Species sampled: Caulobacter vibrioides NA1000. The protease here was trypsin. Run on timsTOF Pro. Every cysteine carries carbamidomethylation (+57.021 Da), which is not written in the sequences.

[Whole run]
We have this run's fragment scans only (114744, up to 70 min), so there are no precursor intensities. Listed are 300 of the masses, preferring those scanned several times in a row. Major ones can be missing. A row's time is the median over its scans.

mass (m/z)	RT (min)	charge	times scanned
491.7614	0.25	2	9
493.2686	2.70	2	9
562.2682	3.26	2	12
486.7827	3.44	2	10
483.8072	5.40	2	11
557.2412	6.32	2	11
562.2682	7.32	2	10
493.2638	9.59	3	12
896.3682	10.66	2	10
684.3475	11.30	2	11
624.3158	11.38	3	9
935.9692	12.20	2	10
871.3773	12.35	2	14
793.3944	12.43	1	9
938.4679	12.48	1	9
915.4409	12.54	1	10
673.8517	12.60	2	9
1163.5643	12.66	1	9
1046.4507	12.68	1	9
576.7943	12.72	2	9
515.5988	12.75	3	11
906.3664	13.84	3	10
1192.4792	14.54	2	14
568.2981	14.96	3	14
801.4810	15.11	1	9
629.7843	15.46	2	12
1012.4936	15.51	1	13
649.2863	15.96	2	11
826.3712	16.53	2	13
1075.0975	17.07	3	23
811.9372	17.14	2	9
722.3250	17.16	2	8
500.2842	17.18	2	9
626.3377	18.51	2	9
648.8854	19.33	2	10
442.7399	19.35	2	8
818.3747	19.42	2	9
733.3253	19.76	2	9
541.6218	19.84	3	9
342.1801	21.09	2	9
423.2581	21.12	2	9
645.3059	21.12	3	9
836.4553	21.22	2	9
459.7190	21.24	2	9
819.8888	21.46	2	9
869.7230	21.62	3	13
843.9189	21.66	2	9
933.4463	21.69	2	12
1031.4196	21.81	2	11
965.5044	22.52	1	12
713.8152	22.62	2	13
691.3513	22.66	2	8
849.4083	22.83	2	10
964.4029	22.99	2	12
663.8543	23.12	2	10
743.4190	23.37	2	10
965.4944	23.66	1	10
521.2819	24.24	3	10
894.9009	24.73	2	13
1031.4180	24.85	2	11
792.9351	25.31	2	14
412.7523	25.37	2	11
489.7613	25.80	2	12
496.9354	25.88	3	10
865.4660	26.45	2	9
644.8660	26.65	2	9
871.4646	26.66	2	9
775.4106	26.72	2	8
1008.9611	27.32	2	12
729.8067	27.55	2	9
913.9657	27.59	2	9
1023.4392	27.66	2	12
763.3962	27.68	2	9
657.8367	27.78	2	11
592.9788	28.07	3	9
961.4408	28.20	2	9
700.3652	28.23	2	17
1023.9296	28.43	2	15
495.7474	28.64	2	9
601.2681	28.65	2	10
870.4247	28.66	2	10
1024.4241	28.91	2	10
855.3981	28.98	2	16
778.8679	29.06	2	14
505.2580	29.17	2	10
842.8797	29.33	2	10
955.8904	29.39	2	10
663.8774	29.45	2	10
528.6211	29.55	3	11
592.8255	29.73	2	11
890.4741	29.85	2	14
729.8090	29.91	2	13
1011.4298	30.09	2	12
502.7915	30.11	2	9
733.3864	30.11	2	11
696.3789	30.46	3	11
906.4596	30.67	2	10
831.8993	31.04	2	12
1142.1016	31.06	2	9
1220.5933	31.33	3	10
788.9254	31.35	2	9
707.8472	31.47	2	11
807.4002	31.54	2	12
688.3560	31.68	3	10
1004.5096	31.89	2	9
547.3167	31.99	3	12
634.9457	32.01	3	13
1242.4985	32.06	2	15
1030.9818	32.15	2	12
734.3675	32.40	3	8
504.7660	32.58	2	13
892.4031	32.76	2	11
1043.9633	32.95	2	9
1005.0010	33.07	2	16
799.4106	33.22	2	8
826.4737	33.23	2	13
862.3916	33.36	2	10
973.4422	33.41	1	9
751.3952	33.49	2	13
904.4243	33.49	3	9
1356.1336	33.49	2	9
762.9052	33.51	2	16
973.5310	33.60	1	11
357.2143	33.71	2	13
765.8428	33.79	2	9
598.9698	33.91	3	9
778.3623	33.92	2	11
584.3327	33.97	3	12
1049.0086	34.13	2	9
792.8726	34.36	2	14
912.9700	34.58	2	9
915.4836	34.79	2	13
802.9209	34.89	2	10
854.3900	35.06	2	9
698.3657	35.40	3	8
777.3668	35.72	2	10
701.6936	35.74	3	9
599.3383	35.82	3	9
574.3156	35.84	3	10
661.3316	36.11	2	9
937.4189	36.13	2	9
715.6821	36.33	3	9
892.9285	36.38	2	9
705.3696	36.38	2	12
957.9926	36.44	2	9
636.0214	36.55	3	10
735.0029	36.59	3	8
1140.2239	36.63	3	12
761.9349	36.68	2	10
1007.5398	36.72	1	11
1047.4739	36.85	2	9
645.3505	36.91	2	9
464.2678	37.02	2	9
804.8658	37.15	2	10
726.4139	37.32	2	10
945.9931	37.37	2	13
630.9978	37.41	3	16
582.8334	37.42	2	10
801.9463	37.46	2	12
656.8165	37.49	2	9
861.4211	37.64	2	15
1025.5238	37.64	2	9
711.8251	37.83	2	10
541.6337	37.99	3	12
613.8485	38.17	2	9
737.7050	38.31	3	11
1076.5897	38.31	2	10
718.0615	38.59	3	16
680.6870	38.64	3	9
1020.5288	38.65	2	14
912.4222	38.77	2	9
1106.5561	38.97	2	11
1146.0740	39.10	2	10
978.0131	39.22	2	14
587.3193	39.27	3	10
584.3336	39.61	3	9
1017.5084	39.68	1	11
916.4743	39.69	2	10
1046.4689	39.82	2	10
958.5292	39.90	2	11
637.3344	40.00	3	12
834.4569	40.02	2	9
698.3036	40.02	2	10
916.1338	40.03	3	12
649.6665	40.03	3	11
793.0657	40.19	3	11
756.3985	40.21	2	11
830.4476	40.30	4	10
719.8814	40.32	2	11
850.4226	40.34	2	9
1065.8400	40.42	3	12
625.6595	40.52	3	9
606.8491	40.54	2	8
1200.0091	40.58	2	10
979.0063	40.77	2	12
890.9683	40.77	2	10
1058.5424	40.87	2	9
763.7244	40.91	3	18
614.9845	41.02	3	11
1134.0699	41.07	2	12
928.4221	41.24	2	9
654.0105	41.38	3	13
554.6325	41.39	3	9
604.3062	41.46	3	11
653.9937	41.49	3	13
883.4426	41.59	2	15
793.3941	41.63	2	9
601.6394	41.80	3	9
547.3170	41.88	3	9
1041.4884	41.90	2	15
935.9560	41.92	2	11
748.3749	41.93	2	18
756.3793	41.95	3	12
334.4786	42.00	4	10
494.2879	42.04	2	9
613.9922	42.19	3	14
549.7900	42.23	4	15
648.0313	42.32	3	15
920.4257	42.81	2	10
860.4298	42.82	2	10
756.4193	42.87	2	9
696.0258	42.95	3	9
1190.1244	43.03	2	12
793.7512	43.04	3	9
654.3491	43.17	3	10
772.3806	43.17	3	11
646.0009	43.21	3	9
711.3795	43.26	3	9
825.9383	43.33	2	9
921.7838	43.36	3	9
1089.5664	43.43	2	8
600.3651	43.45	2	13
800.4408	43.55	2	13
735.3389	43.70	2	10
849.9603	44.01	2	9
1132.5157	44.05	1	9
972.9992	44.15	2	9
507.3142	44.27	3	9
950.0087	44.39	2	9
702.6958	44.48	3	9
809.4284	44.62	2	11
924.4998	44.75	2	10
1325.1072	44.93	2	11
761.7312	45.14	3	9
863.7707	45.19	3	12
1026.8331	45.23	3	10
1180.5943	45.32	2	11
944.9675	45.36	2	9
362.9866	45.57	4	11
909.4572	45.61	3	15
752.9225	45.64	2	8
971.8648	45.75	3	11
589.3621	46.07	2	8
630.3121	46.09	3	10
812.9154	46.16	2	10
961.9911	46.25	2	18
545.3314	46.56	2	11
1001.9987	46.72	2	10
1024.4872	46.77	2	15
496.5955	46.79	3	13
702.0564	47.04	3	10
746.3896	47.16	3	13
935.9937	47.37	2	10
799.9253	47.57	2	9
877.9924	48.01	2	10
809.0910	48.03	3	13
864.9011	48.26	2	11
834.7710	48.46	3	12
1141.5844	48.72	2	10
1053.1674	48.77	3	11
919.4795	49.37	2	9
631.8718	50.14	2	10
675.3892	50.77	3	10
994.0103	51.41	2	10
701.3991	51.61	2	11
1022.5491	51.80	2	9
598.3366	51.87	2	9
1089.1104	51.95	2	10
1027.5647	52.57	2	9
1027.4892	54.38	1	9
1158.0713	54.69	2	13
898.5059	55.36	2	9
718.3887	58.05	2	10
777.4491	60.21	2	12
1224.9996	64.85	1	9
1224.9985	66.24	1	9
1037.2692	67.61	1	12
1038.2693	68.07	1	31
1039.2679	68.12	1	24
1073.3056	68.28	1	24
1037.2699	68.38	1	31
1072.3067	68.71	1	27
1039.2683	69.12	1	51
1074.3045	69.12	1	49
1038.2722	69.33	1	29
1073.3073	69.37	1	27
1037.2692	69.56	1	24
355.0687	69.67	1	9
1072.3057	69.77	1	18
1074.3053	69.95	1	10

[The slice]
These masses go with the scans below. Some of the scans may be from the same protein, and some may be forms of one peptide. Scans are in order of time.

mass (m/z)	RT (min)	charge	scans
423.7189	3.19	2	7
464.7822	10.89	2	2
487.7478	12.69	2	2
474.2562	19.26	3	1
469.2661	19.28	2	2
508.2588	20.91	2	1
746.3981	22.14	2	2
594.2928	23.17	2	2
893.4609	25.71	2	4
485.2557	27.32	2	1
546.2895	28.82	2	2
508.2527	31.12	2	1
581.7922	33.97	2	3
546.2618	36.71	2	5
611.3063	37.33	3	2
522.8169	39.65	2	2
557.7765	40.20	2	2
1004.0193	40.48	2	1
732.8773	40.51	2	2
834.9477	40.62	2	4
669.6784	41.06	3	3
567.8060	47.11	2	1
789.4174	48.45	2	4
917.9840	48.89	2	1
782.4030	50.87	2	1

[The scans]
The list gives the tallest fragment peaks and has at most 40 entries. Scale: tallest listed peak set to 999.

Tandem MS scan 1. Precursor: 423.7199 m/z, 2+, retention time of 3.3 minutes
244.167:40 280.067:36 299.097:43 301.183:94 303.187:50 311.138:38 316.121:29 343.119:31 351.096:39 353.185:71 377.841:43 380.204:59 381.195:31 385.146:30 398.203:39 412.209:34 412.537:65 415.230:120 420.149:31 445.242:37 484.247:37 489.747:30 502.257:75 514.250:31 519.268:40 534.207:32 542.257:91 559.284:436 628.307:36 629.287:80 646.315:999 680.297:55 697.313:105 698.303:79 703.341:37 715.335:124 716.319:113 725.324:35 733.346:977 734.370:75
Best hit: LSSGSNGPK, 0.99
Annotation:
mz,ion
244.167,y2+
301.183,y3+
398.203,y4-NH3+
415.230,y4+
484.247,y5-H2O+
502.257,y5+
542.257,y6-NH3+
559.284,y6+
628.307,y7-H2O+
629.287,y7-NH3+
646.315,y7+
715.335,y8-H2O+
716.319,y8-NH3+
733.346,y8+

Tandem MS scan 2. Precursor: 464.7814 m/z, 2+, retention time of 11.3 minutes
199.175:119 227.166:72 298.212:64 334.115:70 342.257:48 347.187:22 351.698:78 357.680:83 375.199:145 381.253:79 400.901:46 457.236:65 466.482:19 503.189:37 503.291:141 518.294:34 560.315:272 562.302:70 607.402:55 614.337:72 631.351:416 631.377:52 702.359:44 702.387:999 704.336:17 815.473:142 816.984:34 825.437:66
Best hit: LLAAGKAER, 0.99
Annotation:
mz,ion
298.212,b3+
351.698,y7++
375.199,y3+
503.291,y4+
560.315,y5+
631.351,y6+
702.387,y7+
815.473,y8+

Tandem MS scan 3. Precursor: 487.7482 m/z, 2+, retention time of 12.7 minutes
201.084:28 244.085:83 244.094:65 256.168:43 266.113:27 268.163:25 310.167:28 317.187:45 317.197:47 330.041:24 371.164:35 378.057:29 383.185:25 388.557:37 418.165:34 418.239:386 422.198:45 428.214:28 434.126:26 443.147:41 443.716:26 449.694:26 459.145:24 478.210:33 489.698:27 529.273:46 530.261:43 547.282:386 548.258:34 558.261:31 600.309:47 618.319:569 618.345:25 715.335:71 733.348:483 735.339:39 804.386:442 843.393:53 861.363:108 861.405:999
Best hit: LGADAETAAR, 0.99
Annotation:
mz,ion
244.094,internal GAD
317.197,y3+
418.239,y4+
422.198,y9-H2O++
428.214,b5+
529.273,y5-H2O+
530.261,y5-NH3+
547.282,y5+
600.309,y6-H2O+
618.319,y6+
715.335,y7-H2O+
733.348,y7+
804.386,y8+
843.393,y9-H2O+
861.405,y9+

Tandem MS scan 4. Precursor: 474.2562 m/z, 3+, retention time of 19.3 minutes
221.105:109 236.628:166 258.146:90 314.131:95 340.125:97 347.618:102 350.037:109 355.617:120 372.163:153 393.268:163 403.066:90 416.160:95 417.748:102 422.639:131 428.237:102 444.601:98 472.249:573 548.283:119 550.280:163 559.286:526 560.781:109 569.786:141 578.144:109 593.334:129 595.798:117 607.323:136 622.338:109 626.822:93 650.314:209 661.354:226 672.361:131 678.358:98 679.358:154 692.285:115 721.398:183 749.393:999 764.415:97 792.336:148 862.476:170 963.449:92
Best hit: VLAHEGAALSPEAR, 0.90
Annotation:
mz,ion
236.628,y4++
472.249,y4+
559.286,y5+
560.781,y11-NH3++
595.798,y12-H2O++
607.323,b6+
661.354,y13++
672.361,y6+
678.358,b7+
721.398,a8+
749.393,b8+
862.476,b9+

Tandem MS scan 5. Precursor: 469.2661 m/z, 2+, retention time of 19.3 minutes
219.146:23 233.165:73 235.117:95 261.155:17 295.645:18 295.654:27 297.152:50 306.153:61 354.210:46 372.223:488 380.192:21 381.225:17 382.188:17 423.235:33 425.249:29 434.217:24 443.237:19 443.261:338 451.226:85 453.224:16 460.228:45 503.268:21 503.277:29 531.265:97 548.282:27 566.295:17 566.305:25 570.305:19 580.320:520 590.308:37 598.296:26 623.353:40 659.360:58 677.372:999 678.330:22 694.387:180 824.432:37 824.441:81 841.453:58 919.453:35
Best hit: LFPHAPGAK, 0.99
Annotation:
mz,ion
233.165,a2+
235.117,internal PH
297.152,internal APGA
306.153,internal PHA
354.210,y4-H2O+
372.223,y4+
382.188,internal FPH
443.261,y5+
453.224,internal FPHA
460.228,internal PHAPG
531.265,internal PHAPGA
566.305,b5+
580.320,y6+
677.372,y7+
824.441,y8+

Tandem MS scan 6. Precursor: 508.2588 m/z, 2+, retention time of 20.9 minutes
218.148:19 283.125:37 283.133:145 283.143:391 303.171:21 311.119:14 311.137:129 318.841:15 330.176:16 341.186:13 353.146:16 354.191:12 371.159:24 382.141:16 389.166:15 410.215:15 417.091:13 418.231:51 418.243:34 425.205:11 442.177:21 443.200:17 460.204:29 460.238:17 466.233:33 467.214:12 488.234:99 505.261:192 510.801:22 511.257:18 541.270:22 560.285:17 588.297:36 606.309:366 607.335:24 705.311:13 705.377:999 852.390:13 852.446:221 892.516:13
Best hit: YFVTSAEAK, 0.99
Annotation:
mz,ion
218.148,y2+
283.143,a2+
311.137,b2+
389.166,internal TSAE
410.215,b3+
418.231,y4+
488.234,y5-NH3+
505.261,y5+
511.257,b4+
588.297,y6-H2O+
606.309,y6+
705.377,y7+
852.446,y8+

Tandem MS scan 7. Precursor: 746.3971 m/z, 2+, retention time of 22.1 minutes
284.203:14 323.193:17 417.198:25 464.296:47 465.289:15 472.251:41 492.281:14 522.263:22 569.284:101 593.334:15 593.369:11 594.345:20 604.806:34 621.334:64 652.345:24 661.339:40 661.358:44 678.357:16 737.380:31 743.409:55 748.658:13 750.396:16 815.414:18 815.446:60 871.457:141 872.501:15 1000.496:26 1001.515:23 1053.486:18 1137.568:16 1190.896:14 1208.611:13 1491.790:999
Compared with scan 4, the neutral mass is about 71.03 Da heavier. Shared peaks include that scan's y4+ and y13++. Moved by the same mass: that scan's b6+ to 678.357 (b7+ here), y6+ to 743.409 (y7+ here).
Best hit: AVLAHEGAALSPEAR, 0.99
Annotation:
mz,ion
472.251,y4+
569.284,y11++
604.806,y12++
621.334,b6+
652.345,y13-H2O++
661.339,y13++
678.357,b7+
737.380,precursor-H2O++
743.409,y7+
871.457,y9+
1000.496,y10+
1137.568,y11+
1208.611,y12+
1491.790,precursor+

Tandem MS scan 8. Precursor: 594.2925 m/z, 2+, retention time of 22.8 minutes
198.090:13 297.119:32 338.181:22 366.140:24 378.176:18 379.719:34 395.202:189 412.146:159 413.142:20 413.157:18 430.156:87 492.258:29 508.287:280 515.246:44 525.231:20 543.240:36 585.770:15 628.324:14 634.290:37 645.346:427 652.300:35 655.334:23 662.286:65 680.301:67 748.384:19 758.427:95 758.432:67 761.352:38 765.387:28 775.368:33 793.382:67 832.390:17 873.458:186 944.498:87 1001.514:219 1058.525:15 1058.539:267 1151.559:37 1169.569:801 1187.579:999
Best hit: EGGADIHLGYR, 0.99
Annotation:
mz,ion
297.119,b4-H2O+
338.181,y2+
378.176,y3-NH3+
379.719,y6++
395.202,y3+
412.146,b5-H2O+
430.156,b5+
492.258,y9-H2O++
508.287,y4+
515.246,a6+
525.231,b6-H2O+
543.240,b6+
628.324,y5-NH3+
645.346,y5+
652.300,a7+
662.286,b7-H2O+
680.301,b7+
758.432,y6+
765.387,a8+
775.368,b8-H2O+
793.382,b8+
832.390,b9-H2O+
873.458,y7+
944.498,y8+
1001.514,y9+
1058.539,y10+
1187.579,precursor+

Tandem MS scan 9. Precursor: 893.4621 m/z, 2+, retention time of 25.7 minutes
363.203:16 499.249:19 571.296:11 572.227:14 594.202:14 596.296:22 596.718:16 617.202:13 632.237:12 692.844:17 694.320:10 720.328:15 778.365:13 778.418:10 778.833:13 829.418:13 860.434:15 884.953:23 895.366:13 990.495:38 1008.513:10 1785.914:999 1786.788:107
Best hit: KPSADPTVPDGAVGYGVR, 0.90
Annotation:
mz,ion
499.249,b5+
596.296,b6+
692.844,y14-H2O++
778.418,y8+
829.418,y17++
884.953,precursor-NH3++
990.495,y10+
1008.513,b10+
1785.914,precursor+

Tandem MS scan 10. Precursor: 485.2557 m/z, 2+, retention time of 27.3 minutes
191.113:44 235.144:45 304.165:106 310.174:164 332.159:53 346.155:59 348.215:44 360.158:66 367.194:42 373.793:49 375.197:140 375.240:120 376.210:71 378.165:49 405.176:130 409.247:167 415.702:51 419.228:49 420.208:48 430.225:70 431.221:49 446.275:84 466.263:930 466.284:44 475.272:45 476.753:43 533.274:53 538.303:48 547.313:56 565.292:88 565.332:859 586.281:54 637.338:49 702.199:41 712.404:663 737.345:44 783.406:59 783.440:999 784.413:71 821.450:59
Best hit: GEAFVGVYK, 0.99
Annotation:
mz,ion
304.165,internal FVG
310.174,y2+
405.176,b4+
409.247,y3+
419.228,internal VGVY
466.263,y4+
565.332,y5+
712.404,y6+
783.440,y7+

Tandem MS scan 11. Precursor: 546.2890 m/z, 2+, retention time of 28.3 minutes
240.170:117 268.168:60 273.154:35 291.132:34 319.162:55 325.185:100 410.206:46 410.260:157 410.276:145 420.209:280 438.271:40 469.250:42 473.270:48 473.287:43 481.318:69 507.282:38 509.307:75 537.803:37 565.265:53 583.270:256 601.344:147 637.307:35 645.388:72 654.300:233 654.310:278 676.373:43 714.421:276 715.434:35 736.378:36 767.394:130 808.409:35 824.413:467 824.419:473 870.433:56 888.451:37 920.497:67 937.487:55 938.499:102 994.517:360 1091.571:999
Best hit: PGIGLAYTDGK, 0.99
Annotation:
mz,ion
240.170,a3+
268.168,b3+
319.162,y3+
325.185,b4+
410.276,a5+
420.209,y4+
438.271,b5+
469.250,y9++
509.307,b6+
565.265,y5-H2O+
583.270,y5+
654.310,y6+
767.394,y7+
824.413,y8+
870.433,b9-H2O+
888.451,b9+
937.487,y9+
994.517,y10+
1091.571,precursor+

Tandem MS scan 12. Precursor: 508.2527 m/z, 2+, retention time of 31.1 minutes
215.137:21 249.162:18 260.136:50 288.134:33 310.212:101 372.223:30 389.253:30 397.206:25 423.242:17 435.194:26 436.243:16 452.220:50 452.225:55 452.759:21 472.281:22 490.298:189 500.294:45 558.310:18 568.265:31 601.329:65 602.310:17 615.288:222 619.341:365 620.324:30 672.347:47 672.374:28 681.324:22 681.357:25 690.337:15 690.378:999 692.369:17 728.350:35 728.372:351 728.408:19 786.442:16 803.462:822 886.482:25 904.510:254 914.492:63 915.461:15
Best hit: TWLYYNR, 0.90
Annotation:
mz,ion
260.136,a2+
288.134,b2+
435.194,y3-NH3+
452.225,y3+
615.288,y4+
728.372,y5+

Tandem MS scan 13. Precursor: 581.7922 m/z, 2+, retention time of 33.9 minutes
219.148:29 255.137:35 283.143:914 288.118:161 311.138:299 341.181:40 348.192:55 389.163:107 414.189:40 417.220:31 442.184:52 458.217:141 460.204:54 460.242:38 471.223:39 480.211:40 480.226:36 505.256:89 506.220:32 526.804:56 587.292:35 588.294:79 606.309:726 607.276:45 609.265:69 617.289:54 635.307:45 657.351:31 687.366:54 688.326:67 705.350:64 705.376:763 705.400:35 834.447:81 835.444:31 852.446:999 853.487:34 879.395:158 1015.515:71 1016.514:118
Against scan 6, the neutral mass is about 147.07 Da heavier. Recurring here: scan 6's y5+, y6+, y7+ and y8+.
Best hit: FYFVTSAEAK, 0.99
Annotation:
mz,ion
283.143,a2+
288.118,internal SAE
311.138,b2+
348.192,internal FVT
389.163,internal TSAE
505.256,y5+
588.294,y6-H2O+
606.309,y6+
687.366,y7-H2O+
705.376,y7+
852.446,y8+
1015.515,y9+

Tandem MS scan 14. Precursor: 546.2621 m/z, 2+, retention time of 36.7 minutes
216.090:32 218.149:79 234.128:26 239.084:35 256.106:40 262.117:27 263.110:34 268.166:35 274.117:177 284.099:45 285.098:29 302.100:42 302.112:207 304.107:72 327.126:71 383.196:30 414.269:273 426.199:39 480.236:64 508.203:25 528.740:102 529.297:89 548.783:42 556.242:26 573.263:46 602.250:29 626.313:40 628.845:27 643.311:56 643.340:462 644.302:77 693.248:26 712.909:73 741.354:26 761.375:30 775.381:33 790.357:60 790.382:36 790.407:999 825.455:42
Best hit: DWFNDPVAK, 0.99
Annotation:
mz,ion
218.149,y2+
262.117,internal FN
268.166,internal PVA
274.117,a2+
284.099,b2-H2O+
302.112,b2+
414.269,y4+
426.199,internal NDPV
480.236,y8-NH3++
529.297,y5+
626.313,y6-NH3+
643.340,y6+
790.407,y7+

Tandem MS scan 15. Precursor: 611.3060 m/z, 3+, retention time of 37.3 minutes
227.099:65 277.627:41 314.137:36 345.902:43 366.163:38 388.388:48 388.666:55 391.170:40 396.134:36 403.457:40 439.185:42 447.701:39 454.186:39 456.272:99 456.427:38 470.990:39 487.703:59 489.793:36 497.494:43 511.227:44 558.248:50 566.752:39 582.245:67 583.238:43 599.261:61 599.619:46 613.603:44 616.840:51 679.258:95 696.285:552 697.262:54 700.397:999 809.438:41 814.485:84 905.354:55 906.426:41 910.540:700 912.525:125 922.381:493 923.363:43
Best hit: SHNGWNPEPLPESVLR, 0.90
Annotation:
mz,ion
314.137,internal PES
388.666,b7-NH3++
558.248,b10-NH3++
566.752,b10++
582.245,b5+
616.840,y11-H2O++
679.258,b6-NH3+
696.285,b6+
700.397,y6+
905.354,b8-NH3+
910.540,y8+
922.381,b8+

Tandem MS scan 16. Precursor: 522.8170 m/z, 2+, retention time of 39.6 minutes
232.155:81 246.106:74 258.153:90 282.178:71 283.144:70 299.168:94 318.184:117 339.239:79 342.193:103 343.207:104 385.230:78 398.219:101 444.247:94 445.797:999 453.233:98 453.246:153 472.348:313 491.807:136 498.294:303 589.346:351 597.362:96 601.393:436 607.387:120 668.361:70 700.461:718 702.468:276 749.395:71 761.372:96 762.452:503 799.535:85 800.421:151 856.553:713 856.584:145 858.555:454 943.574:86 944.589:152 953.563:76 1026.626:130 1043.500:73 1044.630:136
Best hit: TSGVVELVLK, 0.99
Annotation:
mz,ion
246.106,b3+
444.247,b5+
472.348,y4+
601.393,y5+
668.361,b7-H2O+
700.461,y6+
799.535,y7+
856.553,y8+
943.574,y9+
1044.630,precursor+

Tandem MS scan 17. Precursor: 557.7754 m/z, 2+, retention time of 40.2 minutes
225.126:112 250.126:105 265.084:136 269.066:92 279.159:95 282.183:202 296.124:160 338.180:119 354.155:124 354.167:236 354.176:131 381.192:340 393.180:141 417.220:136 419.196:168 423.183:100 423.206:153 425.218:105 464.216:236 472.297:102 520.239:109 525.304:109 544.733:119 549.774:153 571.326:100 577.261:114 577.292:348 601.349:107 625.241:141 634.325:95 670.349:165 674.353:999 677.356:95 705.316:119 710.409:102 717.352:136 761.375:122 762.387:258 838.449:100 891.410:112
Best hit: (-17.03)-QIESPIADMK, 0.99
Annotation:
mz,ion
225.126,b2+
282.183,internal PIA
354.167,b3+
381.192,y7++
393.180,y3+
423.183,b4-H2O+
464.216,y4+
520.239,b5-H2O+
577.292,y5+
674.353,y6+
761.375,y7+

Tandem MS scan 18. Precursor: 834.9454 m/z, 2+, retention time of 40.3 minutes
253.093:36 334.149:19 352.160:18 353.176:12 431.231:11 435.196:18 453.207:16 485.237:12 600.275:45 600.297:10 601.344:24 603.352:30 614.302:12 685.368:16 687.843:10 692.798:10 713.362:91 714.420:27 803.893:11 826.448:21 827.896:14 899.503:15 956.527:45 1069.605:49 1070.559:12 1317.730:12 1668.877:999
Best hit: HDVTFIGNAIGLGAAGR, 0.99
Annotation:
mz,ion
253.093,b2+
334.149,b3-H2O+
352.160,b3+
431.231,y5+
435.196,b4-H2O+
453.207,b4+
600.275,b5+
601.344,y7+
685.368,a6+
713.362,b6+
714.420,y8+
899.503,y10+
956.527,y11+
1069.605,y12+
1317.730,y14+
1668.877,precursor+

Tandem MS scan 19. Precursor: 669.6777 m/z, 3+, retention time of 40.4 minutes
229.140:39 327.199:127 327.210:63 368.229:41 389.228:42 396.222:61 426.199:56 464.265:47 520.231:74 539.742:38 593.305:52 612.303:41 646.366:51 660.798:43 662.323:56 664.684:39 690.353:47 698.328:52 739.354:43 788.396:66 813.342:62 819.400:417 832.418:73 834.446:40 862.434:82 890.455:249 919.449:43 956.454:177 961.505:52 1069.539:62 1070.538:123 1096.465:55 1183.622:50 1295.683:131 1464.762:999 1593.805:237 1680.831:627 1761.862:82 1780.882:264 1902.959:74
Best hit: NLVSEPANILHPEEFAAR, 0.99
Annotation:
mz,ion
327.199,b3+
396.222,b4-H2O+
464.265,y4+
593.305,y5+
646.366,internal PANILH
788.396,y14-H2O++
819.400,y7+
890.455,y16++
956.454,y8+
1069.539,y9+
1464.762,y13+
1593.805,y14+
1680.831,y15+
1761.862,b16+

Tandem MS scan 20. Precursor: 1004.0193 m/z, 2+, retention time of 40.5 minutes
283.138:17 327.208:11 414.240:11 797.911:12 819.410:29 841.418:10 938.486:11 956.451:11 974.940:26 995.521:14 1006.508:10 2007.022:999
Best hit: NLVSEPANILHPEEFAAR, 0.90
Annotation:
mz,ion
327.208,b3+
414.240,b4+
819.410,y7+
938.486,y17-NH3++
995.521,precursor-NH3++

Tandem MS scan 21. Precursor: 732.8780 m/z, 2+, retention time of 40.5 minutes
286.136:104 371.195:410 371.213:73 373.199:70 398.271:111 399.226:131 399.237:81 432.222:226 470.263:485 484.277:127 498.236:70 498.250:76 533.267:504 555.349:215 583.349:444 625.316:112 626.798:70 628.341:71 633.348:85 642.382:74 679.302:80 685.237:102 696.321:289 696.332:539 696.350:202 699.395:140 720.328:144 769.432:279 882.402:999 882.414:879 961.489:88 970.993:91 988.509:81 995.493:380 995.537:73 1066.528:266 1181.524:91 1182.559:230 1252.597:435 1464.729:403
Best hit: VLADALWYTQER, 0.99
Annotation:
mz,ion
371.195,internal LADA
399.226,b4+
432.222,y3+
470.263,b5+
498.250,y7++
533.267,y4+
555.349,a6+
583.349,b6+
626.798,y10++
679.302,y5-NH3+
696.332,y5+
769.432,b7+
882.414,y6+
995.493,y7+
1066.528,y8+
1252.597,y10+

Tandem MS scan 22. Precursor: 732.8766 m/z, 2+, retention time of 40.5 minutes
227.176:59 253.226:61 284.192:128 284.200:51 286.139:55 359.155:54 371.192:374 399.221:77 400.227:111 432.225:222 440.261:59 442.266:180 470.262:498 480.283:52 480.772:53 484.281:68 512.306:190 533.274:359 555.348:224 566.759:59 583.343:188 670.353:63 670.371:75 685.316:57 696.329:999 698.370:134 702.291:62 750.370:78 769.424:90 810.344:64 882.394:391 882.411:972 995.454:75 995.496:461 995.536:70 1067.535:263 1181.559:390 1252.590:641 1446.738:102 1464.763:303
Same precursor as scan 21 and at about the same time. The peaks in common include that scan's b6+, b7+, y3+, y4+, y5+, y6+, y7+ and y10+.
Best hit: VLADALWYTQER, 0.99
Annotation:
mz,ion
284.200,b3+
359.155,internal TQE
371.192,internal LADA
399.221,b4+
432.225,y3+
442.266,a5+
470.262,b5+
533.274,y4+
555.348,a6+
583.343,b6+
696.329,y5+
769.424,b7+
882.411,y6+
995.496,y7+
1181.559,y9+
1252.590,y10+

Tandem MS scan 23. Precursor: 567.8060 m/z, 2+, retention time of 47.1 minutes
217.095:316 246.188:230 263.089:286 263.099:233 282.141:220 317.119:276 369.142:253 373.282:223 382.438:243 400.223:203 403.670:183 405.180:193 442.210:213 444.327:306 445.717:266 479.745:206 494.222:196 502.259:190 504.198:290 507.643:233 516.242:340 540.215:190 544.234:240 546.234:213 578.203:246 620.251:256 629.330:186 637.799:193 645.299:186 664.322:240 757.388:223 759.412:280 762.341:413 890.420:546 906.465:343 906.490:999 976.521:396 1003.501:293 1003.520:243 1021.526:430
Best hit: LDFDEAAKIL, 0.99
Annotation:
mz,ion
373.282,y3+
445.717,b8++
502.259,b9++
620.251,b5+
759.412,y7+
762.341,b7+
890.420,b8+
906.490,y8+
1003.501,b9+
1021.526,y9+

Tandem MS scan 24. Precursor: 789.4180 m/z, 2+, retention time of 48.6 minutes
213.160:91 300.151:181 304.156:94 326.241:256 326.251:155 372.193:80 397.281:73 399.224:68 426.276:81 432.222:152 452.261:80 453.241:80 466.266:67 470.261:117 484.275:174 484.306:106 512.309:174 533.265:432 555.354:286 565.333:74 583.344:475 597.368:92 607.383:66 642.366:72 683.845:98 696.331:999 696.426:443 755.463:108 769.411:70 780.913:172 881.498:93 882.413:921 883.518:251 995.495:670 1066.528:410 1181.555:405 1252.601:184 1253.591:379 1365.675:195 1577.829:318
Against scan 21, this peptide measures about 113.08 Da heavier. The peaks in common include scan 21's y3+, y4+, y5+, y6+, y7+, y8+ and y10+. Moved by the same mass: scan 21's b4+ to 512.309 (b5+ here), b5+ to 583.344 (b6+ here), b6+ to 696.426 (b7+ here).
Best hit: LVLADALWYTQER, 0.99
Annotation:
mz,ion
213.160,b2+
304.156,y2+
326.241,b3+
397.281,b4+
399.224,internal VLAD
432.222,y3+
512.309,b5+
533.265,y4+
565.333,b6-H2O+
583.344,b6+
696.331,y5+
696.426,b7+
780.913,precursor-NH3++
882.413,y6+
995.495,y7+
1066.528,y8+
1181.555,y9+
1252.601,y10+
1365.675,y11+
1577.829,precursor+

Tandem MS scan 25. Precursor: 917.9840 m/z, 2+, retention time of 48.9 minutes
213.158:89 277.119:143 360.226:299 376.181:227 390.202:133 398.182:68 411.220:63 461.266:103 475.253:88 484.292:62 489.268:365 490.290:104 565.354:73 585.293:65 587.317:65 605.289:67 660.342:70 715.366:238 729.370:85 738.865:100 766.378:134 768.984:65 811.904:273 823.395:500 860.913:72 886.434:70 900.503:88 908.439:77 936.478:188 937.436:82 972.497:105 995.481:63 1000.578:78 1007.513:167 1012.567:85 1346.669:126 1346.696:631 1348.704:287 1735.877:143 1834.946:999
Best hit: VLFEPELALGYQVNDK, 0.99
Annotation:
mz,ion
213.158,b2+
277.119,internal FE
360.226,b3+
376.181,y3+
390.202,internal LFE
411.220,internal PELA
475.253,y4+
489.268,b4+
585.293,y5-H2O+
715.366,b6+
729.370,y13-H2O++
766.378,y6+
811.904,y14++
823.395,y7+
936.478,y8+
1007.513,y9+
1012.567,b9+
1346.696,y12+
1735.877,y15+
1834.946,precursor+

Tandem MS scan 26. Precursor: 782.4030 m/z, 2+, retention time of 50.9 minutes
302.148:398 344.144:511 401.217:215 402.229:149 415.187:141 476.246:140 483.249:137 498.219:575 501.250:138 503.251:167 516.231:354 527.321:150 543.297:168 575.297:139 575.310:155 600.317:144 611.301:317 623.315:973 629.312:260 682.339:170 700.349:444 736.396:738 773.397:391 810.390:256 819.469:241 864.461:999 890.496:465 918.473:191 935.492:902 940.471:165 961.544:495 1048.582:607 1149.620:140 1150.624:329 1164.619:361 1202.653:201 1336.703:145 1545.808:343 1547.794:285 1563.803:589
Best hit: LDDATLAQLFTEAR, 0.99
Annotation:
mz,ion
344.144,b3+
415.187,b4+
476.246,y4+
498.219,b5-H2O+
516.231,b5+
575.310,y10++
611.301,b6-H2O+
623.315,y5+
629.312,b6+
682.339,b7-H2O+
700.349,b7+
736.396,y6+
773.397,precursor-H2O++
810.390,b8-H2O+
864.461,y7+
918.473,y8-NH3+
935.492,y8+
1048.582,y9+
1149.620,y10+
1202.653,y11-H2O+
1563.803,precursor+

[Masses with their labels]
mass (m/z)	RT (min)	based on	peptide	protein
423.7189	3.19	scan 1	LSSGSNGPK	CCNA_00059
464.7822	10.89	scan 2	LLAAGKAER	pepA
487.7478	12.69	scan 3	LGADAETAAR	pepA
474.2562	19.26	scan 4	VLAHEGAALSPEAR	pepA
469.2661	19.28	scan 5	LFPHAPGAK	CCNA_00059
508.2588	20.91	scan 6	YFVTSAEAK	CCNA_00059
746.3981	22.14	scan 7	AVLAHEGAALSPEAR	pepA
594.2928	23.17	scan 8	EGGADIHLGYR	Lipid A 3-O-deacylase PagL (A0A0H3CBQ1)
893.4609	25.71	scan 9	KPSADPTVPDGAVGYGVR	pepA
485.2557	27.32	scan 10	GEAFVGVYK	Lipid A 3-O-deacylase PagL (A0A0H3CBQ1)
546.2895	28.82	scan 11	PGIGLAYTDGK	Lipid A 3-O-deacylase PagL (A0A0H3CBQ1)
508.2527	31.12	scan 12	TWLYYNR	Lipid A 3-O-deacylase PagL (A0A0H3CBQ1)
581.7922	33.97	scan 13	FYFVTSAEAK	CCNA_00059
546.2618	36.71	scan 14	DWFNDPVAK	CCNA_00059
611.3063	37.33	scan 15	SHNGWNPEPLPESVLR	CCNA_00059
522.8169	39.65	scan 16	TSGVVELVLK	pepA
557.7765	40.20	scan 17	(-17.03)-QIESPIADMK	pepA
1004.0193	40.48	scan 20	NLVSEPANILHPEEFAAR	pepA
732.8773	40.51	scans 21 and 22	VLADALWYTQER	pepA
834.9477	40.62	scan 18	HDVTFIGNAIGLGAAGR	Lipid A 3-O-deacylase PagL (A0A0H3CBQ1)
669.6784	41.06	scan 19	NLVSEPANILHPEEFAAR	pepA
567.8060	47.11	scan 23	LDFDEAAKIL	CCNA_00059
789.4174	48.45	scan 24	LVLADALWYTQER	pepA
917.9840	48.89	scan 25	VLFEPELALGYQVNDK	Lipid A 3-O-deacylase PagL (A0A0H3CBQ1)
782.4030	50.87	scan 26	LDDATLAQLFTEAR	CCNA_00059

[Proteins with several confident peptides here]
- Scans 1, 5, 6, 13, 14, 15, 23 and 26: 8 peptides of Putative NADH dehydrogenase/NAD(P)H nitroreductase CCNA_00059 (CCNA_00059, B8GXF0). These scans cover residues 4-33, 53-62, 68-76, 99-116 and 186-195 of its 195 residues.
- Scans 2, 3, 4, 7, 9, 16, 17, 19, 20, 21, 22 and 24: 10 peptides of Probable cytosol aminopeptidase (pepA, Q9A7M9). These scans cover residues 19-33, 102-121, 180-197, 345-357, 395-403, 418-427 and 464-481 of its 493 residues.
- Scans 8, 10, 11, 12, 18 and 25: 6 peptides of Lipid A 3-O-deacylase PagL (CCNA_03202, A0A0H3CBQ1). These scans cover residues 29-65, 115-125, 145-151 and 158-173 of its 208 residues.